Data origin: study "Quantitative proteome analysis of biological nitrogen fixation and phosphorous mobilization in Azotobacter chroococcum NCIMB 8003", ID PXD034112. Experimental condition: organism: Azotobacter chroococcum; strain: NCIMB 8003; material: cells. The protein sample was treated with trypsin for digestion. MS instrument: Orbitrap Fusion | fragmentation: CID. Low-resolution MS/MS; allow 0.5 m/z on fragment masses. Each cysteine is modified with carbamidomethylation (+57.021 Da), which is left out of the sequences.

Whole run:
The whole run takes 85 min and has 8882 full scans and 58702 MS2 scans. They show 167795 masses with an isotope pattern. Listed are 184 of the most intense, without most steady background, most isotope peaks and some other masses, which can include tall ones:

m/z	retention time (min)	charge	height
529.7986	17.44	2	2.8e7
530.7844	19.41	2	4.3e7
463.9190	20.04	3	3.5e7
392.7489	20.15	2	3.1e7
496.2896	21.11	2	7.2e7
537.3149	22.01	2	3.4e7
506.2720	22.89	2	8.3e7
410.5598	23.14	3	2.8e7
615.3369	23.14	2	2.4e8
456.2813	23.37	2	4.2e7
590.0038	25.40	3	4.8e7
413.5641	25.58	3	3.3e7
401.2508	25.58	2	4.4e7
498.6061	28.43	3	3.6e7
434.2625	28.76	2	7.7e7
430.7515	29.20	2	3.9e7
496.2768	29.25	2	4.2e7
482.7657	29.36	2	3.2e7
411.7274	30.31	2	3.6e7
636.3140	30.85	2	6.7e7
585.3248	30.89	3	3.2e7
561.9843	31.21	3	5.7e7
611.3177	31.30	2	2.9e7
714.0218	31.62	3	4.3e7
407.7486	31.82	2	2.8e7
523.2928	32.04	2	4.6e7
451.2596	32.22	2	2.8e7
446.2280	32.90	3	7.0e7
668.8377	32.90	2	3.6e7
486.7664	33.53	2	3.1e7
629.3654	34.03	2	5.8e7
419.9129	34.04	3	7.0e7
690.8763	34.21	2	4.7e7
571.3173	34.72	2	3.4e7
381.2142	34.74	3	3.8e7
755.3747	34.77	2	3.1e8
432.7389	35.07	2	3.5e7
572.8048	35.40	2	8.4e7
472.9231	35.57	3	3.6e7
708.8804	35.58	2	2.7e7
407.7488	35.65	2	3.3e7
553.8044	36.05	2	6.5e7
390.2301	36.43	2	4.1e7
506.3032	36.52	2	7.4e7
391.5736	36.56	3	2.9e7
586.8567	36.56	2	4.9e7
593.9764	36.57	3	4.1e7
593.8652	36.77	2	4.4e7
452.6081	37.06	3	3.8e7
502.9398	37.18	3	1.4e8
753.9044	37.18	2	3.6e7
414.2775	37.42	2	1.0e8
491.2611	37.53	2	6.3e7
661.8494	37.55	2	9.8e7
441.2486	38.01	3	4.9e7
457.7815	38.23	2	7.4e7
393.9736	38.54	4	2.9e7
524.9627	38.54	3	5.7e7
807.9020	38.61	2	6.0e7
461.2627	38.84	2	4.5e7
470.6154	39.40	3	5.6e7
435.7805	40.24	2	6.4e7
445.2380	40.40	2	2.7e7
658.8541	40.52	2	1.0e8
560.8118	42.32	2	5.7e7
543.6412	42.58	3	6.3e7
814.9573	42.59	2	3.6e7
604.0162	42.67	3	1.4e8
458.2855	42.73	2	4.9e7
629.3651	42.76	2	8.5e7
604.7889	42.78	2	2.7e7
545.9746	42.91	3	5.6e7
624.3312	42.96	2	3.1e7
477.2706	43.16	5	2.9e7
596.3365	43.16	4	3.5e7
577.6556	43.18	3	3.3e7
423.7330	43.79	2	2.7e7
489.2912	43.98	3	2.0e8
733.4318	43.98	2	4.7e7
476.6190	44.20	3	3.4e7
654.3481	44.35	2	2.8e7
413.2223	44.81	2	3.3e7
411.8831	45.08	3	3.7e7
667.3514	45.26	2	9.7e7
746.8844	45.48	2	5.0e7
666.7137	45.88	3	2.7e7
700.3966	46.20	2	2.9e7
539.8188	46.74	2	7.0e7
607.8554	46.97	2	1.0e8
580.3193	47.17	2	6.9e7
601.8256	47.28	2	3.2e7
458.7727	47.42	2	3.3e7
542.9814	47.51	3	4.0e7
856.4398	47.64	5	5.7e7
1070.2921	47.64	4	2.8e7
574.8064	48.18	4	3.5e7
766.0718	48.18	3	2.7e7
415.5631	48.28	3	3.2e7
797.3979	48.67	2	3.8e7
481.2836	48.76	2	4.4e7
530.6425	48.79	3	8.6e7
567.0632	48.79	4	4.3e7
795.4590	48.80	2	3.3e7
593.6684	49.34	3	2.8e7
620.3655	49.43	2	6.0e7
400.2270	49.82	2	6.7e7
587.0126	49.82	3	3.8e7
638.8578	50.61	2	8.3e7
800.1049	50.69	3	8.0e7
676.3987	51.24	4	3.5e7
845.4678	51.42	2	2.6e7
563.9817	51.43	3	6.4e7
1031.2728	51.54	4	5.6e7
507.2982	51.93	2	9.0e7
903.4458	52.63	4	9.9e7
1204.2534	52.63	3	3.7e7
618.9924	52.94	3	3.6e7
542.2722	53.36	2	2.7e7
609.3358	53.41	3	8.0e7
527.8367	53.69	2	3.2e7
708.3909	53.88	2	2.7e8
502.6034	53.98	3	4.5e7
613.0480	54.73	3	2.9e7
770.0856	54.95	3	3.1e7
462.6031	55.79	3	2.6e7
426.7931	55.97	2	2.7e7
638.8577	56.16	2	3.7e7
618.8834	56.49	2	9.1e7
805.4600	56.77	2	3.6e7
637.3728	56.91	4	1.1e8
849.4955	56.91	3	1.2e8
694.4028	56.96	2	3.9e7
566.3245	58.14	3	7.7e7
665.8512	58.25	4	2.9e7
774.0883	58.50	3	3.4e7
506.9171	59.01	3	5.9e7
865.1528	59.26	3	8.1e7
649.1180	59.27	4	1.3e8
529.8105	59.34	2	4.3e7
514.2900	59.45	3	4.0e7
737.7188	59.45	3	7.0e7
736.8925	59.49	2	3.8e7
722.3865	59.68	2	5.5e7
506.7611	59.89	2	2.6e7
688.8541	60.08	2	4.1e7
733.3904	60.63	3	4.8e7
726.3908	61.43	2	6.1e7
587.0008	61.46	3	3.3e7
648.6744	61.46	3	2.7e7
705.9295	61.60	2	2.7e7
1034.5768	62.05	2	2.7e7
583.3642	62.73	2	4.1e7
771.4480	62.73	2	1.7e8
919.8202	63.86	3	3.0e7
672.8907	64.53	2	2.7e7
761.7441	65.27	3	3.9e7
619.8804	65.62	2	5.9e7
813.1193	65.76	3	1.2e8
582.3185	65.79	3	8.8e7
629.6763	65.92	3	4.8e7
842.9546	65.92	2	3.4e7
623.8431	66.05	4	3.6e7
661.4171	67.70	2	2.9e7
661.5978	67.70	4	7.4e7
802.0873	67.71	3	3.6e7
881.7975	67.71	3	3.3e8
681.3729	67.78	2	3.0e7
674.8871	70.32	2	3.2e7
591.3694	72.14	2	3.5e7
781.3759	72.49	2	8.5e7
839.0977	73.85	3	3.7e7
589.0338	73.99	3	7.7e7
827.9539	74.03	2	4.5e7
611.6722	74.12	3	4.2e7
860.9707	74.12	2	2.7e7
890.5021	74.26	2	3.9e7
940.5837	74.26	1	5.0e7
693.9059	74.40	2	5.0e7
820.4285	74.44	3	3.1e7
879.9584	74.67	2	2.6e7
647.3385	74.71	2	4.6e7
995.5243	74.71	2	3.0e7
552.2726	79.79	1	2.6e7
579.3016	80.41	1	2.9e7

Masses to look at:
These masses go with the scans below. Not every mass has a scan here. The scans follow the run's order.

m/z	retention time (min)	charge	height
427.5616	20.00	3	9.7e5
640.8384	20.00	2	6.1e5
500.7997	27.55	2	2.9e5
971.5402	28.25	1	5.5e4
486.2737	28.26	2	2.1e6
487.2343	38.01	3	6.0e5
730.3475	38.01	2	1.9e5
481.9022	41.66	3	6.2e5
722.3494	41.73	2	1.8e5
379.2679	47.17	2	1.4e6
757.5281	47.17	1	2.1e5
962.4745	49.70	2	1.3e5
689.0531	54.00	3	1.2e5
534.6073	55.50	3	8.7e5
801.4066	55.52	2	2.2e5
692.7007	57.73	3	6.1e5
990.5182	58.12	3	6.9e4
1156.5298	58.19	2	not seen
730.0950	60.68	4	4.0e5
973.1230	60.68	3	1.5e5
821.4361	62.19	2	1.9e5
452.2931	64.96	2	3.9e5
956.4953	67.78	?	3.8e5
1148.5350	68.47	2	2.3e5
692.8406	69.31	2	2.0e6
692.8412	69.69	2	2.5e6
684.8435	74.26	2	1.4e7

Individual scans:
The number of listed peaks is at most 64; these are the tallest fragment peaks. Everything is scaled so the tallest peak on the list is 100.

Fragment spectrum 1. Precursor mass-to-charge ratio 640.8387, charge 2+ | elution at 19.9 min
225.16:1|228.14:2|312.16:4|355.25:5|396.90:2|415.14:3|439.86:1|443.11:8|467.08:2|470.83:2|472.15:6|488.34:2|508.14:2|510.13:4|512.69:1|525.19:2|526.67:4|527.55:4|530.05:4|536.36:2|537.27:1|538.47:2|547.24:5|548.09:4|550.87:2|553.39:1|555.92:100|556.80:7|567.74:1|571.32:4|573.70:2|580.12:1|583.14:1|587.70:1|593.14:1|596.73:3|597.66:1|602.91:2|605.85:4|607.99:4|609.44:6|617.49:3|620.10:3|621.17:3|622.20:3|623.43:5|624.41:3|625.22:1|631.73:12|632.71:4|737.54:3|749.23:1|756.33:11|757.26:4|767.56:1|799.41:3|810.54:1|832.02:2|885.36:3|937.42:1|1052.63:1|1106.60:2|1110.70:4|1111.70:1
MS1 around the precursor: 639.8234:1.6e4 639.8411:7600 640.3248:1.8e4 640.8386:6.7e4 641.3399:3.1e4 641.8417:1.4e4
Putative peptide: GIPEKNAVCHR - 99%
Annotated peaks: 312.16 y2, 472.15 y3, 571.32 y4, 756.33 y6, 555.92 y9²⁺, 631.73 precursor-H2O²⁺, 757.26 y6 M+1

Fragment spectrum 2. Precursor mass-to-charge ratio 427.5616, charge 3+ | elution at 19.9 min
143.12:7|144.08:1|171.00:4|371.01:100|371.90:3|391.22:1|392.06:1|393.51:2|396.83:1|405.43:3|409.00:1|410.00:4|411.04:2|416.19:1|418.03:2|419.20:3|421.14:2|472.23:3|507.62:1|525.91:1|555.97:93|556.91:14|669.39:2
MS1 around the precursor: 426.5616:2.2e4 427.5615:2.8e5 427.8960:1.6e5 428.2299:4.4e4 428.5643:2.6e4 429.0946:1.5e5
Putative peptide: GIPEKNAVCHR - 90%
Annotated peaks: 472.23 y3, 555.97 y9²⁺, 371.01 y9³⁺, 171.00 b2, 405.43 b8²⁺, 143.12 a2

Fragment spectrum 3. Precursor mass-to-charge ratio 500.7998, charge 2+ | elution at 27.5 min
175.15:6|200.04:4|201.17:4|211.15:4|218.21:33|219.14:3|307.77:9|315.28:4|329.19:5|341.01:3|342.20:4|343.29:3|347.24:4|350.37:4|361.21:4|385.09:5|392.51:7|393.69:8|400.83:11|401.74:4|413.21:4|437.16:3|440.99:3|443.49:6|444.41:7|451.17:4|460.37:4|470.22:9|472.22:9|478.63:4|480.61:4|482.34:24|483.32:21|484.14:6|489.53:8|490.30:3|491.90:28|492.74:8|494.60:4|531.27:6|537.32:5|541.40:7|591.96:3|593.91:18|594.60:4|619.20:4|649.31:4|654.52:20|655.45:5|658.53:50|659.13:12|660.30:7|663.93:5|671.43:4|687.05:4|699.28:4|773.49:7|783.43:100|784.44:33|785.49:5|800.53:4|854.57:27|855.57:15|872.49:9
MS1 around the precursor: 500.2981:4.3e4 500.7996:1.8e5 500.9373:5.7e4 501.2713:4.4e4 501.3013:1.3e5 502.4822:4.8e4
Putative peptide: ARLEALEAK - 99%
Annotated peaks: 218.21 y2, 347.24 y3, 460.37 y4, 531.27 y5, 773.49 y7, 470.22 b4, 541.40 b5, 654.52 b6, 783.43 b7, 854.57 b8, 201.17 y2-NH3, 329.19 y3-H2O, 211.15 b2-NH3, 491.90 precursor-H2O²⁺, 655.45 b6 M+1, 784.44 b7 M+1, 855.57 b8 M+1

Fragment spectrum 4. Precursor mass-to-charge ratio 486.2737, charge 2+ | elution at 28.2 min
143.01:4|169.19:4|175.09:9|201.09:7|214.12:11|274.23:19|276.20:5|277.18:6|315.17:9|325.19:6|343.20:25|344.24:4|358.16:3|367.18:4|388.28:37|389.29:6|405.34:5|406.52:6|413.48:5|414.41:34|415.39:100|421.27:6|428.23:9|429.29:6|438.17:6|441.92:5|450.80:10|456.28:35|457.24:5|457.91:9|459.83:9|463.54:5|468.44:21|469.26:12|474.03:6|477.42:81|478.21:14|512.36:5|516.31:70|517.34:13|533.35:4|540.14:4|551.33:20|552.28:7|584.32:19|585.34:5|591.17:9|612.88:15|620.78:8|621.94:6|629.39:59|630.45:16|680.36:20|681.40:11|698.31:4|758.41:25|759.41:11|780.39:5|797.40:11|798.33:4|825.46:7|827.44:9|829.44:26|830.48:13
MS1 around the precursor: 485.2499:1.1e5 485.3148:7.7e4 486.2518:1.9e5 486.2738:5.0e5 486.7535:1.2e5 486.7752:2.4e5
Putative peptide: AAAELQNVR - 99%
Annotated peaks: 175.09 y1, 274.23 y2, 388.28 y3, 516.31 y4, 629.39 y5, 758.41 y6, 829.44 y7, 415.39 y7²⁺, 450.80 y8²⁺, 143.01 b2, 214.12 b3, 343.20 b4, 456.28 b5, 584.32 b6, 698.31 b7, 797.40 b8, 325.19 b4-H2O, 438.17 b5-H2O, 680.36 b7-H2O, 780.39 b8-NH3, 428.23 a5, 315.17 y5²⁺ or a4, 477.42 precursor-H2O²⁺, 389.29 y3 M+1, 457.24 b5 M+1, 517.34 y4 M+1, 585.34 b6 M+1, 630.45 y5 M+1, 681.40 b7-H2O M+1, 759.41 y6 M+1, 798.33 b8 M+1, 830.48 y7 M+1

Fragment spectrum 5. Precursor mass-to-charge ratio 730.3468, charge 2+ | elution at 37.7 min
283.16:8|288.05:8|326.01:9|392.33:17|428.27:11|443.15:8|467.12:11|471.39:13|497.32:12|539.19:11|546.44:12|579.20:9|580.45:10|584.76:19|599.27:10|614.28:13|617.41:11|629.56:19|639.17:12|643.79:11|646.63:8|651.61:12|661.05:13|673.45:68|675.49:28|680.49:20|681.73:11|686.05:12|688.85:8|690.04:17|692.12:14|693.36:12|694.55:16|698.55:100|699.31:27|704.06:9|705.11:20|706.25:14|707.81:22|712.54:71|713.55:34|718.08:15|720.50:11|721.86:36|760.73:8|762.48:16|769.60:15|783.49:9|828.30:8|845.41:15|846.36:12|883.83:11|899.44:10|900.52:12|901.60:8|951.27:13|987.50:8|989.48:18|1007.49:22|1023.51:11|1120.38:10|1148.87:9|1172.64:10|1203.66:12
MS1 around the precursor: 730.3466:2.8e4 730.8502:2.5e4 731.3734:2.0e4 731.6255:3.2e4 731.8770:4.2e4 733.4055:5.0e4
Putative peptide: M[+15.9949]YYSHSGFPGGIK - 90%
Annotated peaks: 471.39 y5, 675.49 y7, 762.48 y8, 899.44 y9, 989.48 b8, 283.16 a2

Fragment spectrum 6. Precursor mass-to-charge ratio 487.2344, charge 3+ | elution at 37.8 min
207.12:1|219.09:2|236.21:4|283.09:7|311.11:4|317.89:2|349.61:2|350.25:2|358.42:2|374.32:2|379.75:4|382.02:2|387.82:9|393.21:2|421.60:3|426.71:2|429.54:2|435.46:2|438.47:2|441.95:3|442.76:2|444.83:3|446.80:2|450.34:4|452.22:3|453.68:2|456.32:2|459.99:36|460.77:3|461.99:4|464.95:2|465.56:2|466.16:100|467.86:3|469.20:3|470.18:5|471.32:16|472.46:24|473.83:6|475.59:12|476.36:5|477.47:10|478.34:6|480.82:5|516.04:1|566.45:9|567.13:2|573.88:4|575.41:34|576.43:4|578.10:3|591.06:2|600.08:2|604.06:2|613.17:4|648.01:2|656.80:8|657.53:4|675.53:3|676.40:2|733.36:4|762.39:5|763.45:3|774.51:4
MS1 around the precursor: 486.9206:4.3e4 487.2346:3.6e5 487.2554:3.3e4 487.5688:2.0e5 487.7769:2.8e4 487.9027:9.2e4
Putative peptide: M[+15.9949]YYSHSGFPGGIK - 99%
Annotated peaks: 374.32 y4, 471.32 y5, 762.39 y8, 450.34 y9²⁺, 575.41 y11²⁺, 311.11 b2, 566.45 y11-H2O²⁺, 283.09 a2, 763.45 y8 M+1

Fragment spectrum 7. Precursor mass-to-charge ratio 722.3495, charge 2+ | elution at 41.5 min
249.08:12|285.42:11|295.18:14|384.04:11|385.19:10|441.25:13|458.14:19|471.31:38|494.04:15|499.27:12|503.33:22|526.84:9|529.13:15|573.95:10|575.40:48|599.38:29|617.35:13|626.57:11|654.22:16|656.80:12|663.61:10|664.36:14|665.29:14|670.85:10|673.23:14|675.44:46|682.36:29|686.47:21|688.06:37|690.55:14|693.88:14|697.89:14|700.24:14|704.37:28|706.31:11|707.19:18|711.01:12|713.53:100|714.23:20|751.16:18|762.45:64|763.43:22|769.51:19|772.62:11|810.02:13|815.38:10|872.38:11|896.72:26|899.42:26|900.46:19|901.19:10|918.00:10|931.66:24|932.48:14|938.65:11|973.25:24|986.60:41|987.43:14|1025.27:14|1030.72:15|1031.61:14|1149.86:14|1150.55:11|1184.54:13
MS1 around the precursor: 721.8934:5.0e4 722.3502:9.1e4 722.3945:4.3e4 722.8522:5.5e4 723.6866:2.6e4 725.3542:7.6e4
Compared with scan 5, the neutral mass is about 15.99 Da lighter. The peaks in common include scan 5's y5, y7, y8 and y9. Shifted by that mass: that scan's b8 to 973.25.
Putative peptide: MYYSHSGFPGGIK - 99%
Annotated peaks: 471.31 y5, 675.44 y7, 762.45 y8, 899.42 y9, 986.60 y10, 494.04 y10²⁺, 575.40 y11²⁺, 295.18 b2, 458.14 b3, 682.36 b5, 769.51 b6, 973.25 b8, 1184.54 b11, 664.36 b5-H2O, 654.22 a5, 713.53 precursor-H2O²⁺, 763.43 y8 M+1, 900.46 y9 M+1, 987.43 y10 M+1

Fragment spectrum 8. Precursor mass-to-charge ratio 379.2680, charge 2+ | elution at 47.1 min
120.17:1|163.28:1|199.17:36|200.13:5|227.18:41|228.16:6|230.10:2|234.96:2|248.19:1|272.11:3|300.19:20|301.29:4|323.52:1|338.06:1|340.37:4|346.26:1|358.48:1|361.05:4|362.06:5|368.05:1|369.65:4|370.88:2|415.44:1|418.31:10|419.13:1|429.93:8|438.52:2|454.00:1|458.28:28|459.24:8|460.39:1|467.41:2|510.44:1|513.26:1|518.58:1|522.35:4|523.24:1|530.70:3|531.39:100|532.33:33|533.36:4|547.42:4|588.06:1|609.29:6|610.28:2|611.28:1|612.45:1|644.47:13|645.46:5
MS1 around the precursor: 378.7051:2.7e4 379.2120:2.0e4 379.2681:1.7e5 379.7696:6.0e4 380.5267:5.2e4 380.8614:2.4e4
Putative peptide: ILLGITK - 99%
Annotated peaks: 418.31 y4, 531.39 y5, 644.47 y6, 227.18 b2, 340.37 b3, 199.17 a2, 419.13 y4 M+1, 532.33 y5 M+1, 645.46 y6 M+1

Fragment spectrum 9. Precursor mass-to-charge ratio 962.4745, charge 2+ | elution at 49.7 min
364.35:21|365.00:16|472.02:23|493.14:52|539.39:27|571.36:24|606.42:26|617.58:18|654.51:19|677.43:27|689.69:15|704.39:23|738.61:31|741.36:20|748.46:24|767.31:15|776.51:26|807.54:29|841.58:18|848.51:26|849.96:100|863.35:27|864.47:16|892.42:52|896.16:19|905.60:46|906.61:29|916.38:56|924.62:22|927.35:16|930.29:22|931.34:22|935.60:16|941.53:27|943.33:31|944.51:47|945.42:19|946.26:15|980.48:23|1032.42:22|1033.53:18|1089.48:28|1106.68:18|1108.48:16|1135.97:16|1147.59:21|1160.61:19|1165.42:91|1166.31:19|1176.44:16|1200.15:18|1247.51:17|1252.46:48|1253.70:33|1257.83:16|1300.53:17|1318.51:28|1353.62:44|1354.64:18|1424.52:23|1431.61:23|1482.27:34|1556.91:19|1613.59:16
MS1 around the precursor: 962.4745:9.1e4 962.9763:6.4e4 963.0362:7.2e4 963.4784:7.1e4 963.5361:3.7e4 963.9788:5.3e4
Putative peptide: VVIMGATSGDTGSAAIEGCK - 99%
Annotated peaks: 364.35 y3, 493.14 y4, 606.42 y5, 748.46 y7, 892.42 y9, 1108.48 y11, 1165.42 y12, 1252.46 y13, 1353.62 y14, 1424.52 y15, 863.35 y18²⁺, 571.36 b6, 1032.42 b11, 1089.48 b12, 1176.44 b13, 1247.51 b14, 1318.51 b15, 1431.61 b16, 654.51 b7-H2O, 1300.53 b15-H2O, 677.43 y6 or y14²⁺, 741.36 b8-H2O or y16²⁺, 1033.53 b11 M+1, 1166.31 y12 M+1, 1354.64 y14 M+1

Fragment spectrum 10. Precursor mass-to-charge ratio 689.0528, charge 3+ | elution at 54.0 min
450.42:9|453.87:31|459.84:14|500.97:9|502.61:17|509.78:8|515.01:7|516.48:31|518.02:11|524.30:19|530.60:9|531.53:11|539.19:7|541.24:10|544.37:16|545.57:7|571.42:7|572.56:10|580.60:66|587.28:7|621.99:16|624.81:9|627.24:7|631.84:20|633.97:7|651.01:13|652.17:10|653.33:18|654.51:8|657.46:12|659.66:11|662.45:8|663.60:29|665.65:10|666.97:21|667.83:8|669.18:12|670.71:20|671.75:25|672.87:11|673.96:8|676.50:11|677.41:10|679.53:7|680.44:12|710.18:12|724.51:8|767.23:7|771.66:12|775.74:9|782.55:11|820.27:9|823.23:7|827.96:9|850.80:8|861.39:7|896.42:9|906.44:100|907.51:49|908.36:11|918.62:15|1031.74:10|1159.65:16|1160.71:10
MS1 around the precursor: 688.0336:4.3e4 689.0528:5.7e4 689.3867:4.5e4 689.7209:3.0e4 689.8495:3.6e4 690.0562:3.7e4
Putative peptide: LAHQLVQAGLQPDVASVYR - 90%
Annotated peaks: 524.30 y4, 906.44 y8, 453.87 y8²⁺, 518.02 y9²⁺, 662.45 b6, 861.39 b8, 918.62 b9, 459.84 b9²⁺, 1031.74 b10, 516.48 b10²⁺, 1159.65 b11, 580.60 b11²⁺, 771.66 b15²⁺, 571.42 b11-H2O²⁺, 907.51 y8 M+1, 1160.71 b11 M+1

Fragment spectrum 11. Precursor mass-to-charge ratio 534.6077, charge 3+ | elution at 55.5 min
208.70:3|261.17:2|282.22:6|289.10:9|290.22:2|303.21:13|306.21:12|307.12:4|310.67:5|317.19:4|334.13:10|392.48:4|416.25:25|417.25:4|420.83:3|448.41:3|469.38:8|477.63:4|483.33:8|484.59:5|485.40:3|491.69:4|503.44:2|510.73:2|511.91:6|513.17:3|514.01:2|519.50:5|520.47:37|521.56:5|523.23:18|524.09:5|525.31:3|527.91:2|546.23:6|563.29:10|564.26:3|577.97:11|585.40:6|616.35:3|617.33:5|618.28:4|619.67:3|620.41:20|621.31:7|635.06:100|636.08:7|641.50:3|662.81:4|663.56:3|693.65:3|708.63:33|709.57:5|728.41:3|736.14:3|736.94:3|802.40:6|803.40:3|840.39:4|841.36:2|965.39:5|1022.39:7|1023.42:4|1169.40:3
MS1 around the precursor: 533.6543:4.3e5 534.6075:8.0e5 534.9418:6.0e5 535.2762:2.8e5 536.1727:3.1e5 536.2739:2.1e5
Putative peptide: WFNDAKGYGFIQR - 99%
Annotated peaks: 303.21 y2, 416.25 y3, 563.29 y4, 620.41 y5, 310.67 y5²⁺, 840.39 y7, 420.83 y7²⁺, 577.97 y10²⁺, 635.06 y11²⁺, 708.63 y12²⁺, 334.13 b2, 491.69 b8²⁺, 616.35 b5-H2O, 802.40 b7-NH3, 965.39 b8-NH3, 306.21 a2, 520.47 y9²⁺ or b9²⁺, 417.25 y3 M+1, 564.26 y4 M+1, 621.31 y5 M+1, 803.40 b7-NH3 M+1, 841.36 y7 M+1

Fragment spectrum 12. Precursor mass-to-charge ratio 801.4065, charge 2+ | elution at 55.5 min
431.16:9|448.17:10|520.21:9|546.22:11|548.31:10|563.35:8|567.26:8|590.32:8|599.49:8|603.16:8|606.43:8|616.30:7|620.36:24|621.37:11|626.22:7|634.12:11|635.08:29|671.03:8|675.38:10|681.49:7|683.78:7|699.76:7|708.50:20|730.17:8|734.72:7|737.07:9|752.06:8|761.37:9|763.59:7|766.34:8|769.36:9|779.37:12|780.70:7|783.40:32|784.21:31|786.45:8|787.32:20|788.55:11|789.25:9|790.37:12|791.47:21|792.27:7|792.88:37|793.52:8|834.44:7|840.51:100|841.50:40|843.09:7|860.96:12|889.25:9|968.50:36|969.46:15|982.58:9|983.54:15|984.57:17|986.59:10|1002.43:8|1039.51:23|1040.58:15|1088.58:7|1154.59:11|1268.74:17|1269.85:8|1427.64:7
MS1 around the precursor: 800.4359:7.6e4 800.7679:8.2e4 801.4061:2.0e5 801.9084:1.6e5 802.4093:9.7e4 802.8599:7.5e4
Same neutral mass as scan 11, in a different charge state and at about the same time. The peaks in common include that scan's y5, y7, y11²⁺ and y12²⁺.
Putative peptide: WFNDAKGYGFIQR - 99%
Annotated peaks: 620.36 y5, 783.40 y6, 840.51 y7, 968.50 y8, 1154.59 y10, 1268.74 y11, 635.08 y11²⁺, 708.50 y12²⁺, 448.17 b3, 634.12 b5, 982.58 b8, 1427.64 b12, 766.34 y6-NH3, 431.16 b3-NH3, 546.22 b4-NH3, 616.30 b5-H2O, 606.43 a5, 520.21 y9²⁺ or b9²⁺, 1039.51 y9 or b9, 792.88 precursor-H2O²⁺, 621.37 y5 M+1, 841.50 y7 M+1, 969.46 y8 M+1, 1269.85 y11 M+1

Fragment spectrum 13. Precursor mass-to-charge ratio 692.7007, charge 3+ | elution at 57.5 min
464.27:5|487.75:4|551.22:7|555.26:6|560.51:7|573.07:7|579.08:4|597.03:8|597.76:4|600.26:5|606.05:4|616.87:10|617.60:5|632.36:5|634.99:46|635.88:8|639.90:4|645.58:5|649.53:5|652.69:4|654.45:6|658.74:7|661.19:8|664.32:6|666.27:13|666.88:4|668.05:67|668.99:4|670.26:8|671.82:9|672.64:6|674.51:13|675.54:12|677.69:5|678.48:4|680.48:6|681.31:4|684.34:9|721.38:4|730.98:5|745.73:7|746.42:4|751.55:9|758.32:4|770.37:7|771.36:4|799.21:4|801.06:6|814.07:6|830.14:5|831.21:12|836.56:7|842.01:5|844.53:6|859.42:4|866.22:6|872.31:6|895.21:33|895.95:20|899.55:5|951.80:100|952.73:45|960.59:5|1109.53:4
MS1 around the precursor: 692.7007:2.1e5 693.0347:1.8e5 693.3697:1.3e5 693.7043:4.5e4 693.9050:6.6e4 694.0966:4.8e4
Putative peptide: QLLGYVVAEDGADASGLLER - 35%
Annotated peaks: 616.87 y12²⁺, 751.55 y15²⁺, 844.53 b8, 666.27 b13²⁺, 951.80 b19²⁺, 674.51 y6 or b6

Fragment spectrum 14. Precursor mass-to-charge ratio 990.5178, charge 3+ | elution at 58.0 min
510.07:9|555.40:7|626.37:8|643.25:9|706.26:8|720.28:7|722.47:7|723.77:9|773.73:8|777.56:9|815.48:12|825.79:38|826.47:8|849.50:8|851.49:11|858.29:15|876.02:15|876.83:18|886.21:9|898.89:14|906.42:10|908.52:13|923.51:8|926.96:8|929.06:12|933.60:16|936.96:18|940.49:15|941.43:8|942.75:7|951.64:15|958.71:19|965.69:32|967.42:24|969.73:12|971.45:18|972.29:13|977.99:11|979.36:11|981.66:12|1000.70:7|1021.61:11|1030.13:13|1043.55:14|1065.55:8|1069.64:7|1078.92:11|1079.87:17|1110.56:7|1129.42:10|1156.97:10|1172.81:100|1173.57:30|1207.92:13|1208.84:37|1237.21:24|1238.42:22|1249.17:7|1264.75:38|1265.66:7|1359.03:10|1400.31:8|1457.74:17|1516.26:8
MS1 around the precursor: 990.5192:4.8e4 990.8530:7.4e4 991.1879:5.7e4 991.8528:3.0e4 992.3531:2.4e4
Putative peptide: LAAGELAGEVQDDALATYAHKLNKDEAR - 90%
Annotated peaks: 1110.56 y9, 815.48 y14²⁺, 908.52 y16²⁺, 965.69 y17²⁺, 1030.13 y18²⁺, 1079.87 y19²⁺, 720.28 y19³⁺, 1172.81 y21²⁺, 1264.75 y23²⁺, 555.40 b6, 626.37 b7

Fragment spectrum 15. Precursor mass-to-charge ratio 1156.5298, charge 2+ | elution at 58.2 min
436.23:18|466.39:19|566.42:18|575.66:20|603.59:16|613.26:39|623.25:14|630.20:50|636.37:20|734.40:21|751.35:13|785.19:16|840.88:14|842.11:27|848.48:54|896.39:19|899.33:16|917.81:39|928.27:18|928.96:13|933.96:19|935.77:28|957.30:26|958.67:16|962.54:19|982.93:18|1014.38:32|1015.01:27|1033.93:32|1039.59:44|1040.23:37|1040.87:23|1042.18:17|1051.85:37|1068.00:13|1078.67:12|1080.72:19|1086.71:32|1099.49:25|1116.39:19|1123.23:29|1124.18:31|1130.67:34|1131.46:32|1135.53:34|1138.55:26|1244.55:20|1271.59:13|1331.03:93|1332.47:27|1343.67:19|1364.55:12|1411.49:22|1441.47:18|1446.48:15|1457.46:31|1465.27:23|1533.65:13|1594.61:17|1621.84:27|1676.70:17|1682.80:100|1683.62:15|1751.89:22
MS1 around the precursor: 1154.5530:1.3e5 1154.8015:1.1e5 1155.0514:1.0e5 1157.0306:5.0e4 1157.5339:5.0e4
Putative peptide: GGSSNINPQNM[+15.9949]FNSPDGLGFDK - 99%
Annotated peaks: 466.39 y4, 636.37 y6, 751.35 y7, 848.48 y8, 1343.67 y12, 1457.46 y13, 1682.80 y15, 842.11 y15²⁺, 630.20 b7, 1116.39 b11, 1676.70 b16, 734.40 y7-NH3, 613.26 b7-NH3, 1099.49 b11-NH3 or y20²⁺, 1683.62 y15 M+1

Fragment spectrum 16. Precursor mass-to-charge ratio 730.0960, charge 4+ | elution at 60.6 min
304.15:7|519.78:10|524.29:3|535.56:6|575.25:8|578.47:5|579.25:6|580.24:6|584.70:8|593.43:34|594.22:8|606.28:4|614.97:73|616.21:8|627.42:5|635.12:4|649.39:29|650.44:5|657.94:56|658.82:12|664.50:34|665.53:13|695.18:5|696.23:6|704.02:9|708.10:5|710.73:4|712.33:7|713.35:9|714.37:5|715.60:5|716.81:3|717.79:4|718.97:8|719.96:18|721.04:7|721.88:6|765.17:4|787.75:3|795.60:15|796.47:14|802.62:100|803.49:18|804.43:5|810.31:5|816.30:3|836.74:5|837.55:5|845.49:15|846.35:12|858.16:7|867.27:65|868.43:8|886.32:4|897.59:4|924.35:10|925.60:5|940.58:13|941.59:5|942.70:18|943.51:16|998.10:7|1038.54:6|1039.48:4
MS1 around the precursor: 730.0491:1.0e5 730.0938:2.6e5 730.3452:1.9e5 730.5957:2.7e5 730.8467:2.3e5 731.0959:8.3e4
Putative peptide: ARPYSGYENFEFEVPLAHNGDAYDR - 99%
Annotated peaks: 524.29 y4, 696.23 y6, 810.31 y7, 614.97 y11²⁺, 664.50 y12²⁺, 802.62 y14²⁺, 867.27 y15²⁺, 940.58 y16²⁺, 575.25 b5, 924.35 b8, 1038.54 b9, 519.78 b9²⁺, 593.43 b10²⁺, 657.94 b11²⁺, 845.49 b14²⁺, 719.96 y13-H2O²⁺, 795.60 b7 or b13²⁺, 1039.48 b9 M+1

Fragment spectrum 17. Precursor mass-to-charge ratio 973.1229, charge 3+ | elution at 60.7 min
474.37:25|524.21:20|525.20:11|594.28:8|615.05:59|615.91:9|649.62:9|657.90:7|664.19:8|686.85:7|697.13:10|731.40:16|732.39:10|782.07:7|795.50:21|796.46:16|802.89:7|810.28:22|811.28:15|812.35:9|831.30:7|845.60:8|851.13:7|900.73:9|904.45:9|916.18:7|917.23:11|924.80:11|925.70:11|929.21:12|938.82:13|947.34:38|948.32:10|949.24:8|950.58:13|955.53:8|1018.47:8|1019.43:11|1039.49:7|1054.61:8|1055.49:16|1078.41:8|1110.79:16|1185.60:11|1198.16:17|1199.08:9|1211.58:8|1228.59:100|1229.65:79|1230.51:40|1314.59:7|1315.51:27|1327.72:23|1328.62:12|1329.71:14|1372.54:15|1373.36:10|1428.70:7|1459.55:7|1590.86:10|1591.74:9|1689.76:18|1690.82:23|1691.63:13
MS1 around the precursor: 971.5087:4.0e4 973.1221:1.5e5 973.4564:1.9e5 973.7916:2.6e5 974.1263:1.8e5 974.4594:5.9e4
The same neutral mass as scan 16, in a different charge state and at about the same time. The peaks in common include scan 16's b11²⁺, b14²⁺, y4, y7, y11²⁺ and y12²⁺.
Putative peptide: ARPYSGYENFEFEVPLAHNGDAYDR - 99%
Annotated peaks: 524.21 y4, 810.28 y7, 947.34 y8, 474.37 y8²⁺, 1018.47 y9, 1228.59 y11, 615.05 y11²⁺, 1327.72 y12, 664.19 y12²⁺, 782.07 y20³⁺, 795.50 b7, 1185.60 b10, 657.90 b11²⁺, 731.40 b12²⁺, 1590.86 b13, 1689.76 b14, 845.60 b14²⁺, 950.58 b16²⁺, 1054.61 b18²⁺, 1372.54 b24²⁺, 1211.58 y11-NH3, 811.28 y7 M+1, 948.32 y8 M+1, 1229.65 y11 M+1, 1328.62 y12 M+1, 1591.74 b13 M+1

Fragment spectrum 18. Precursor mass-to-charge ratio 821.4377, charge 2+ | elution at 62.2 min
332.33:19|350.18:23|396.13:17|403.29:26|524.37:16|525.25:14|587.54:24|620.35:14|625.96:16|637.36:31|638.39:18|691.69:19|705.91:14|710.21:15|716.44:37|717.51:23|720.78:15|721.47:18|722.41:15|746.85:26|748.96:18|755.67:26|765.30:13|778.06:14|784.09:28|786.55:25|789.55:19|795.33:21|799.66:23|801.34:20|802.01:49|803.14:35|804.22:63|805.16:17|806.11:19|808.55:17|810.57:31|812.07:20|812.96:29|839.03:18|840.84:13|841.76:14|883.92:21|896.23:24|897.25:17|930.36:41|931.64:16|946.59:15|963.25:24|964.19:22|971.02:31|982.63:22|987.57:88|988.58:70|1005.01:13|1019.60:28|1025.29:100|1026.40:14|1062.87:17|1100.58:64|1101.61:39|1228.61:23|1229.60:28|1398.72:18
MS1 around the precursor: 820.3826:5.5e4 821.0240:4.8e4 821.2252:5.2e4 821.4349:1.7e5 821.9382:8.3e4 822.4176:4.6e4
Putative peptide: ENGIQLGDVEAIAGQK - 99%
Annotated peaks: 332.33 y3, 403.29 y4, 587.54 y6, 716.44 y7, 930.36 y9, 987.57 y10, 1100.58 y11, 1228.61 y12, 1398.72 y14, 396.13 b4-H2O, 524.37 b5-H2O, 637.36 b6-H2O, 988.58 y10 M+1, 1101.61 y11 M+1

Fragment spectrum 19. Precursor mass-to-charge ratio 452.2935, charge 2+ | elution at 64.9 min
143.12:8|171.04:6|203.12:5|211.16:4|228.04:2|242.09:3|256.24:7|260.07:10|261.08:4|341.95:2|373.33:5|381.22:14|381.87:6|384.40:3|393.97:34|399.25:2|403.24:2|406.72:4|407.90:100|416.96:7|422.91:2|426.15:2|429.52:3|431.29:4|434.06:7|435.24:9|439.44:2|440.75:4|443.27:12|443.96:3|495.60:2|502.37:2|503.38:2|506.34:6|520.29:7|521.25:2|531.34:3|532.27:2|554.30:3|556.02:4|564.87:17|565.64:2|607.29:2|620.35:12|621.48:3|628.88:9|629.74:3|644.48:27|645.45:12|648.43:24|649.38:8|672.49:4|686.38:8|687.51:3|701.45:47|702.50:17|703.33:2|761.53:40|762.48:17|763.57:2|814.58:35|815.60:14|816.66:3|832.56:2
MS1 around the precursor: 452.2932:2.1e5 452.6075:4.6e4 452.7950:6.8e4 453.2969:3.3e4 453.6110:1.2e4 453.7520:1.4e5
Putative peptide: AALKFLGLA - 99%
Annotated peaks: 203.12 y2, 260.07 y3, 373.33 y4, 520.29 y5, 648.43 y6, 761.53 y7, 381.22 y7²⁺, 832.56 y8, 143.12 b2, 256.24 b3, 384.40 b4, 531.34 b5, 644.48 b6, 701.45 b7, 814.58 b8, 407.90 b8²⁺, 502.37 y5-H2O, 443.27 precursor-H2O²⁺, 521.25 y5 M+1, 645.45 b6 M+1, 649.38 y6 M+1, 702.50 b7 M+1, 762.48 y7 M+1, 815.60 b8 M+1

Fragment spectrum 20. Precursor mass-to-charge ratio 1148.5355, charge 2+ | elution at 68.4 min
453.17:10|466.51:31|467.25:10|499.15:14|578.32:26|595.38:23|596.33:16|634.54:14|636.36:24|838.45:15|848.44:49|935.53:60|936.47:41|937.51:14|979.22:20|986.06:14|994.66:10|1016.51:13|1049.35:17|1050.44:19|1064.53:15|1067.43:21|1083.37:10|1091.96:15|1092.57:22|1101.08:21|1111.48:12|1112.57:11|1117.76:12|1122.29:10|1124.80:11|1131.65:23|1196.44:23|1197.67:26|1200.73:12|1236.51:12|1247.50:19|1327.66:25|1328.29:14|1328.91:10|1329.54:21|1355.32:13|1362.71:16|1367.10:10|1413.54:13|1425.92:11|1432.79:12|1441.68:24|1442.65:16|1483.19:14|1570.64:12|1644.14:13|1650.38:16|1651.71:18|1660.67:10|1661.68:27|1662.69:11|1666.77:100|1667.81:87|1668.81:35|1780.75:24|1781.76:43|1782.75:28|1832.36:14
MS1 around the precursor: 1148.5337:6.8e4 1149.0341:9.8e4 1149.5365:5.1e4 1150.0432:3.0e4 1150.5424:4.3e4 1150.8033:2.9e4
Relative to scan 15, the neutral mass is about 15.99 Da lighter. The peaks in common include scan 15's y6 and y8. Moved by the same mass: scan 15's b16 to 1660.67, y12 to 1327.66, y13 to 1441.68, y15 to 1666.77.
Putative peptide: GGSSNINPQNMFNSPDGLGFDK - 99%
Annotated peaks: 636.36 y6, 848.44 y8, 935.53 y9, 1196.44 y11, 1327.66 y12, 1441.68 y13, 1666.77 y15, 1780.75 y16, 1247.50 b12, 1660.67 b16, 499.15 b6-NH3, 838.45 b9-NH3, 936.47 y9 M+1, 1442.65 y13 M+1, 1667.81 y15 M+1

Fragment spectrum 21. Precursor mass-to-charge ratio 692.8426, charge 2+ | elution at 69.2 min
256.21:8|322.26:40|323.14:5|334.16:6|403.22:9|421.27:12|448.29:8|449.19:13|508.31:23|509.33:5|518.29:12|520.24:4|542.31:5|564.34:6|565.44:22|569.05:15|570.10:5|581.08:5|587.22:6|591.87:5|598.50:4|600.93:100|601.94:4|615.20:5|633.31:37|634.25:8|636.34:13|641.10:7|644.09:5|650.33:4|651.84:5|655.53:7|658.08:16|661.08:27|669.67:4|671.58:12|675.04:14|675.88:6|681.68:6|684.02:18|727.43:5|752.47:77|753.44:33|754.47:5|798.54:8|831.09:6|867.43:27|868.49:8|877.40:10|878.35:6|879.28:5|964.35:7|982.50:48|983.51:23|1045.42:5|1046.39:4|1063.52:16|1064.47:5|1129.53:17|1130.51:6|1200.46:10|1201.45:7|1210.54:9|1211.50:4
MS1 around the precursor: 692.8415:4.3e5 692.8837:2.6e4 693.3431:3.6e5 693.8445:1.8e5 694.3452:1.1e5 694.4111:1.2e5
Putative peptide: LAAM[+15.9949]DDPFSVFR - 99%
Annotated peaks: 322.26 y2, 421.27 y3, 508.31 y4, 655.53 y5, 752.47 y6, 867.43 y7, 982.50 y8, 1129.53 y9, 565.44 y9²⁺, 1200.46 y10, 600.93 y10²⁺, 636.34 y11²⁺, 256.21 b3, 403.22 b4, 518.29 b5, 633.31 b6, 877.40 b8, 964.35 b9, 1063.52 b10, 1210.54 b11, 615.20 b6-H2O, 1045.42 b10-H2O, 684.02 precursor-H2O²⁺, 509.33 y4 M+1, 634.25 b6 M+1, 753.44 y6 M+1, 868.49 y7 M+1, 878.35 b8 M+1, 983.51 y8 M+1, 1046.39 b10-H2O M+1, 1064.47 b10 M+1, 1130.51 y9 M+1, 1201.45 y10 M+1, 1211.50 b11 M+1

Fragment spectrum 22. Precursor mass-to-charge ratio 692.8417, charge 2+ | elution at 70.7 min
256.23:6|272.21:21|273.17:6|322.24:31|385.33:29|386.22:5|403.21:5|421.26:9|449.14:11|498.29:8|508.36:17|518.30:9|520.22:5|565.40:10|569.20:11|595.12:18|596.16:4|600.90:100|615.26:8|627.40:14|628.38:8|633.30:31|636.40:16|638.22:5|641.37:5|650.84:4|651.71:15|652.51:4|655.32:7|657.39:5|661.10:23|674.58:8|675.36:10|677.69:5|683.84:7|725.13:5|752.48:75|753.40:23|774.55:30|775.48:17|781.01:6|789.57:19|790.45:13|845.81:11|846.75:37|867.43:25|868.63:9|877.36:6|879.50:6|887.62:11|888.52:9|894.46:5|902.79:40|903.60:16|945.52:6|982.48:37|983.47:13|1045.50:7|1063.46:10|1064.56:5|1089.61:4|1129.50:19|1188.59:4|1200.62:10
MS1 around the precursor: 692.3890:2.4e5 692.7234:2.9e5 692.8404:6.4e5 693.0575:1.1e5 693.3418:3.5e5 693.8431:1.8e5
Same precursor as scan 21, but 2 min later. Recurring here: scan 21's y6, y7, y8, y9, y9²⁺, y10, y10²⁺ and y11²⁺.
Putative peptide: LAAM[+15.9949]DDPFSVFR - 99%
Annotated peaks: 322.24 y2, 421.26 y3, 508.36 y4, 655.32 y5, 752.48 y6, 867.43 y7, 982.48 y8, 1129.50 y9, 565.40 y9²⁺, 1200.62 y10, 600.90 y10²⁺, 636.40 y11²⁺, 256.23 b3, 403.21 b4, 518.30 b5, 633.30 b6, 877.36 b8, 1063.46 b10, 627.40 y11-H2O²⁺, 385.33 b4-H2O, 615.26 b6-H2O, 1045.50 b10-H2O, 683.84 precursor-H2O²⁺, 753.40 y6 M+1, 868.63 y7 M+1, 983.47 y8 M+1, 1064.56 b10 M+1

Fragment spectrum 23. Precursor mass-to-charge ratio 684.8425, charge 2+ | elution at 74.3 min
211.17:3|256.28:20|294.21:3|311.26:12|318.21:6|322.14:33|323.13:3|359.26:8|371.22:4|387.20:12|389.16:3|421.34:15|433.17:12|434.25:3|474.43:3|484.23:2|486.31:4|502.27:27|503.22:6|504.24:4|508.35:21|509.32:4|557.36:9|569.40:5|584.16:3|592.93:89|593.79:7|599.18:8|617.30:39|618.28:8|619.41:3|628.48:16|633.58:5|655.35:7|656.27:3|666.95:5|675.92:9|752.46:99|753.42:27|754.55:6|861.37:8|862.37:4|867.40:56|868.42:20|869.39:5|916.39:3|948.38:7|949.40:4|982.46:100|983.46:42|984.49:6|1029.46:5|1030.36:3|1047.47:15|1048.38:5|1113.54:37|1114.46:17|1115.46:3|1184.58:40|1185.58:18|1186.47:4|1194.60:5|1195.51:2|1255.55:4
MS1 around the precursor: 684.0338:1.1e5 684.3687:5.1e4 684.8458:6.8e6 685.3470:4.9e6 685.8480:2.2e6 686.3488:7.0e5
Against scan 22, this peptide measures about 16.00 Da lighter. Shared peaks include scan 22's b3, y2, y3, y4, y5, y6, y7 and y8. Moved by the same mass: scan 22's b4 to 387.20, b5 to 502.27, b6 to 617.30, b8 to 861.37, b10 to 1047.47.
Putative peptide: LAAMDDPFSVFR - 99%
Annotated peaks: 322.14 y2, 421.34 y3, 508.35 y4, 655.35 y5, 752.46 y6, 867.40 y7, 982.46 y8, 1113.54 y9, 557.36 y9²⁺, 1184.58 y10, 592.93 y10²⁺, 1255.55 y11, 628.48 y11²⁺, 256.28 b3, 387.20 b4, 502.27 b5, 617.30 b6, 861.37 b8, 948.38 b9, 1047.47 b10, 1194.60 b11, 484.23 b5-H2O, 599.18 b6-H2O, 1029.46 b10-H2O, 359.26 a4, 675.92 precursor-H2O²⁺, 503.22 b5 M+1, 509.32 y4 M+1, 618.28 b6 M+1, 656.27 y5 M+1, 753.42 y6 M+1, 862.37 b8 M+1, 868.42 y7 M+1, 949.40 b9 M+1, 983.46 y8 M+1, 1030.36 b10-H2O M+1, 1048.38 b10 M+1, 1114.46 y9 M+1, 1185.58 y10 M+1, 1195.51 b11 M+1

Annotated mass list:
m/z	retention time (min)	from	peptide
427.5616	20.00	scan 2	GIPEKNAVCHR
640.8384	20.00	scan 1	GIPEKNAVCHR
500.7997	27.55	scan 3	ARLEALEAK
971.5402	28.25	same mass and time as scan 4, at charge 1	AAAELQNVR
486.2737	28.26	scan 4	AAAELQNVR
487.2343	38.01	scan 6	M[+15.9949]YYSHSGFPGGIK
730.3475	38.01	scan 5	M[+15.9949]YYSHSGFPGGIK
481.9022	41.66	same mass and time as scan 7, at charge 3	MYYSHSGFPGGIK
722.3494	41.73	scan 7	MYYSHSGFPGGIK
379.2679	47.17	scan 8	ILLGITK
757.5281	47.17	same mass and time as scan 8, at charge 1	ILLGITK
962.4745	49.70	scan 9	VVIMGATSGDTGSAAIEGCK
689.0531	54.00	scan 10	LAHQLVQAGLQPDVASVYR
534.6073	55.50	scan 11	WFNDAKGYGFIQR
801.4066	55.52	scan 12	WFNDAKGYGFIQR
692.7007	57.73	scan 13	QLLGYVVAEDGADASGLLER (only a guess)
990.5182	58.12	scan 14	LAAGELAGEVQDDALATYAHKLNKDEAR
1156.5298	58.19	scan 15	GGSSNINPQNM[+15.9949]FNSPDGLGFDK
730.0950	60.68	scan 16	ARPYSGYENFEFEVPLAHNGDAYDR
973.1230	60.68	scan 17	ARPYSGYENFEFEVPLAHNGDAYDR
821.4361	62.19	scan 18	ENGIQLGDVEAIAGQK
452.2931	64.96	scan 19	AALKFLGLA
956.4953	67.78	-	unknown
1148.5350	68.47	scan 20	GGSSNINPQNMFNSPDGLGFDK
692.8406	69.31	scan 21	LAAM[+15.9949]DDPFSVFR
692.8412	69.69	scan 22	LAAM[+15.9949]DDPFSVFR
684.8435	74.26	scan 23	LAAMDDPFSVFR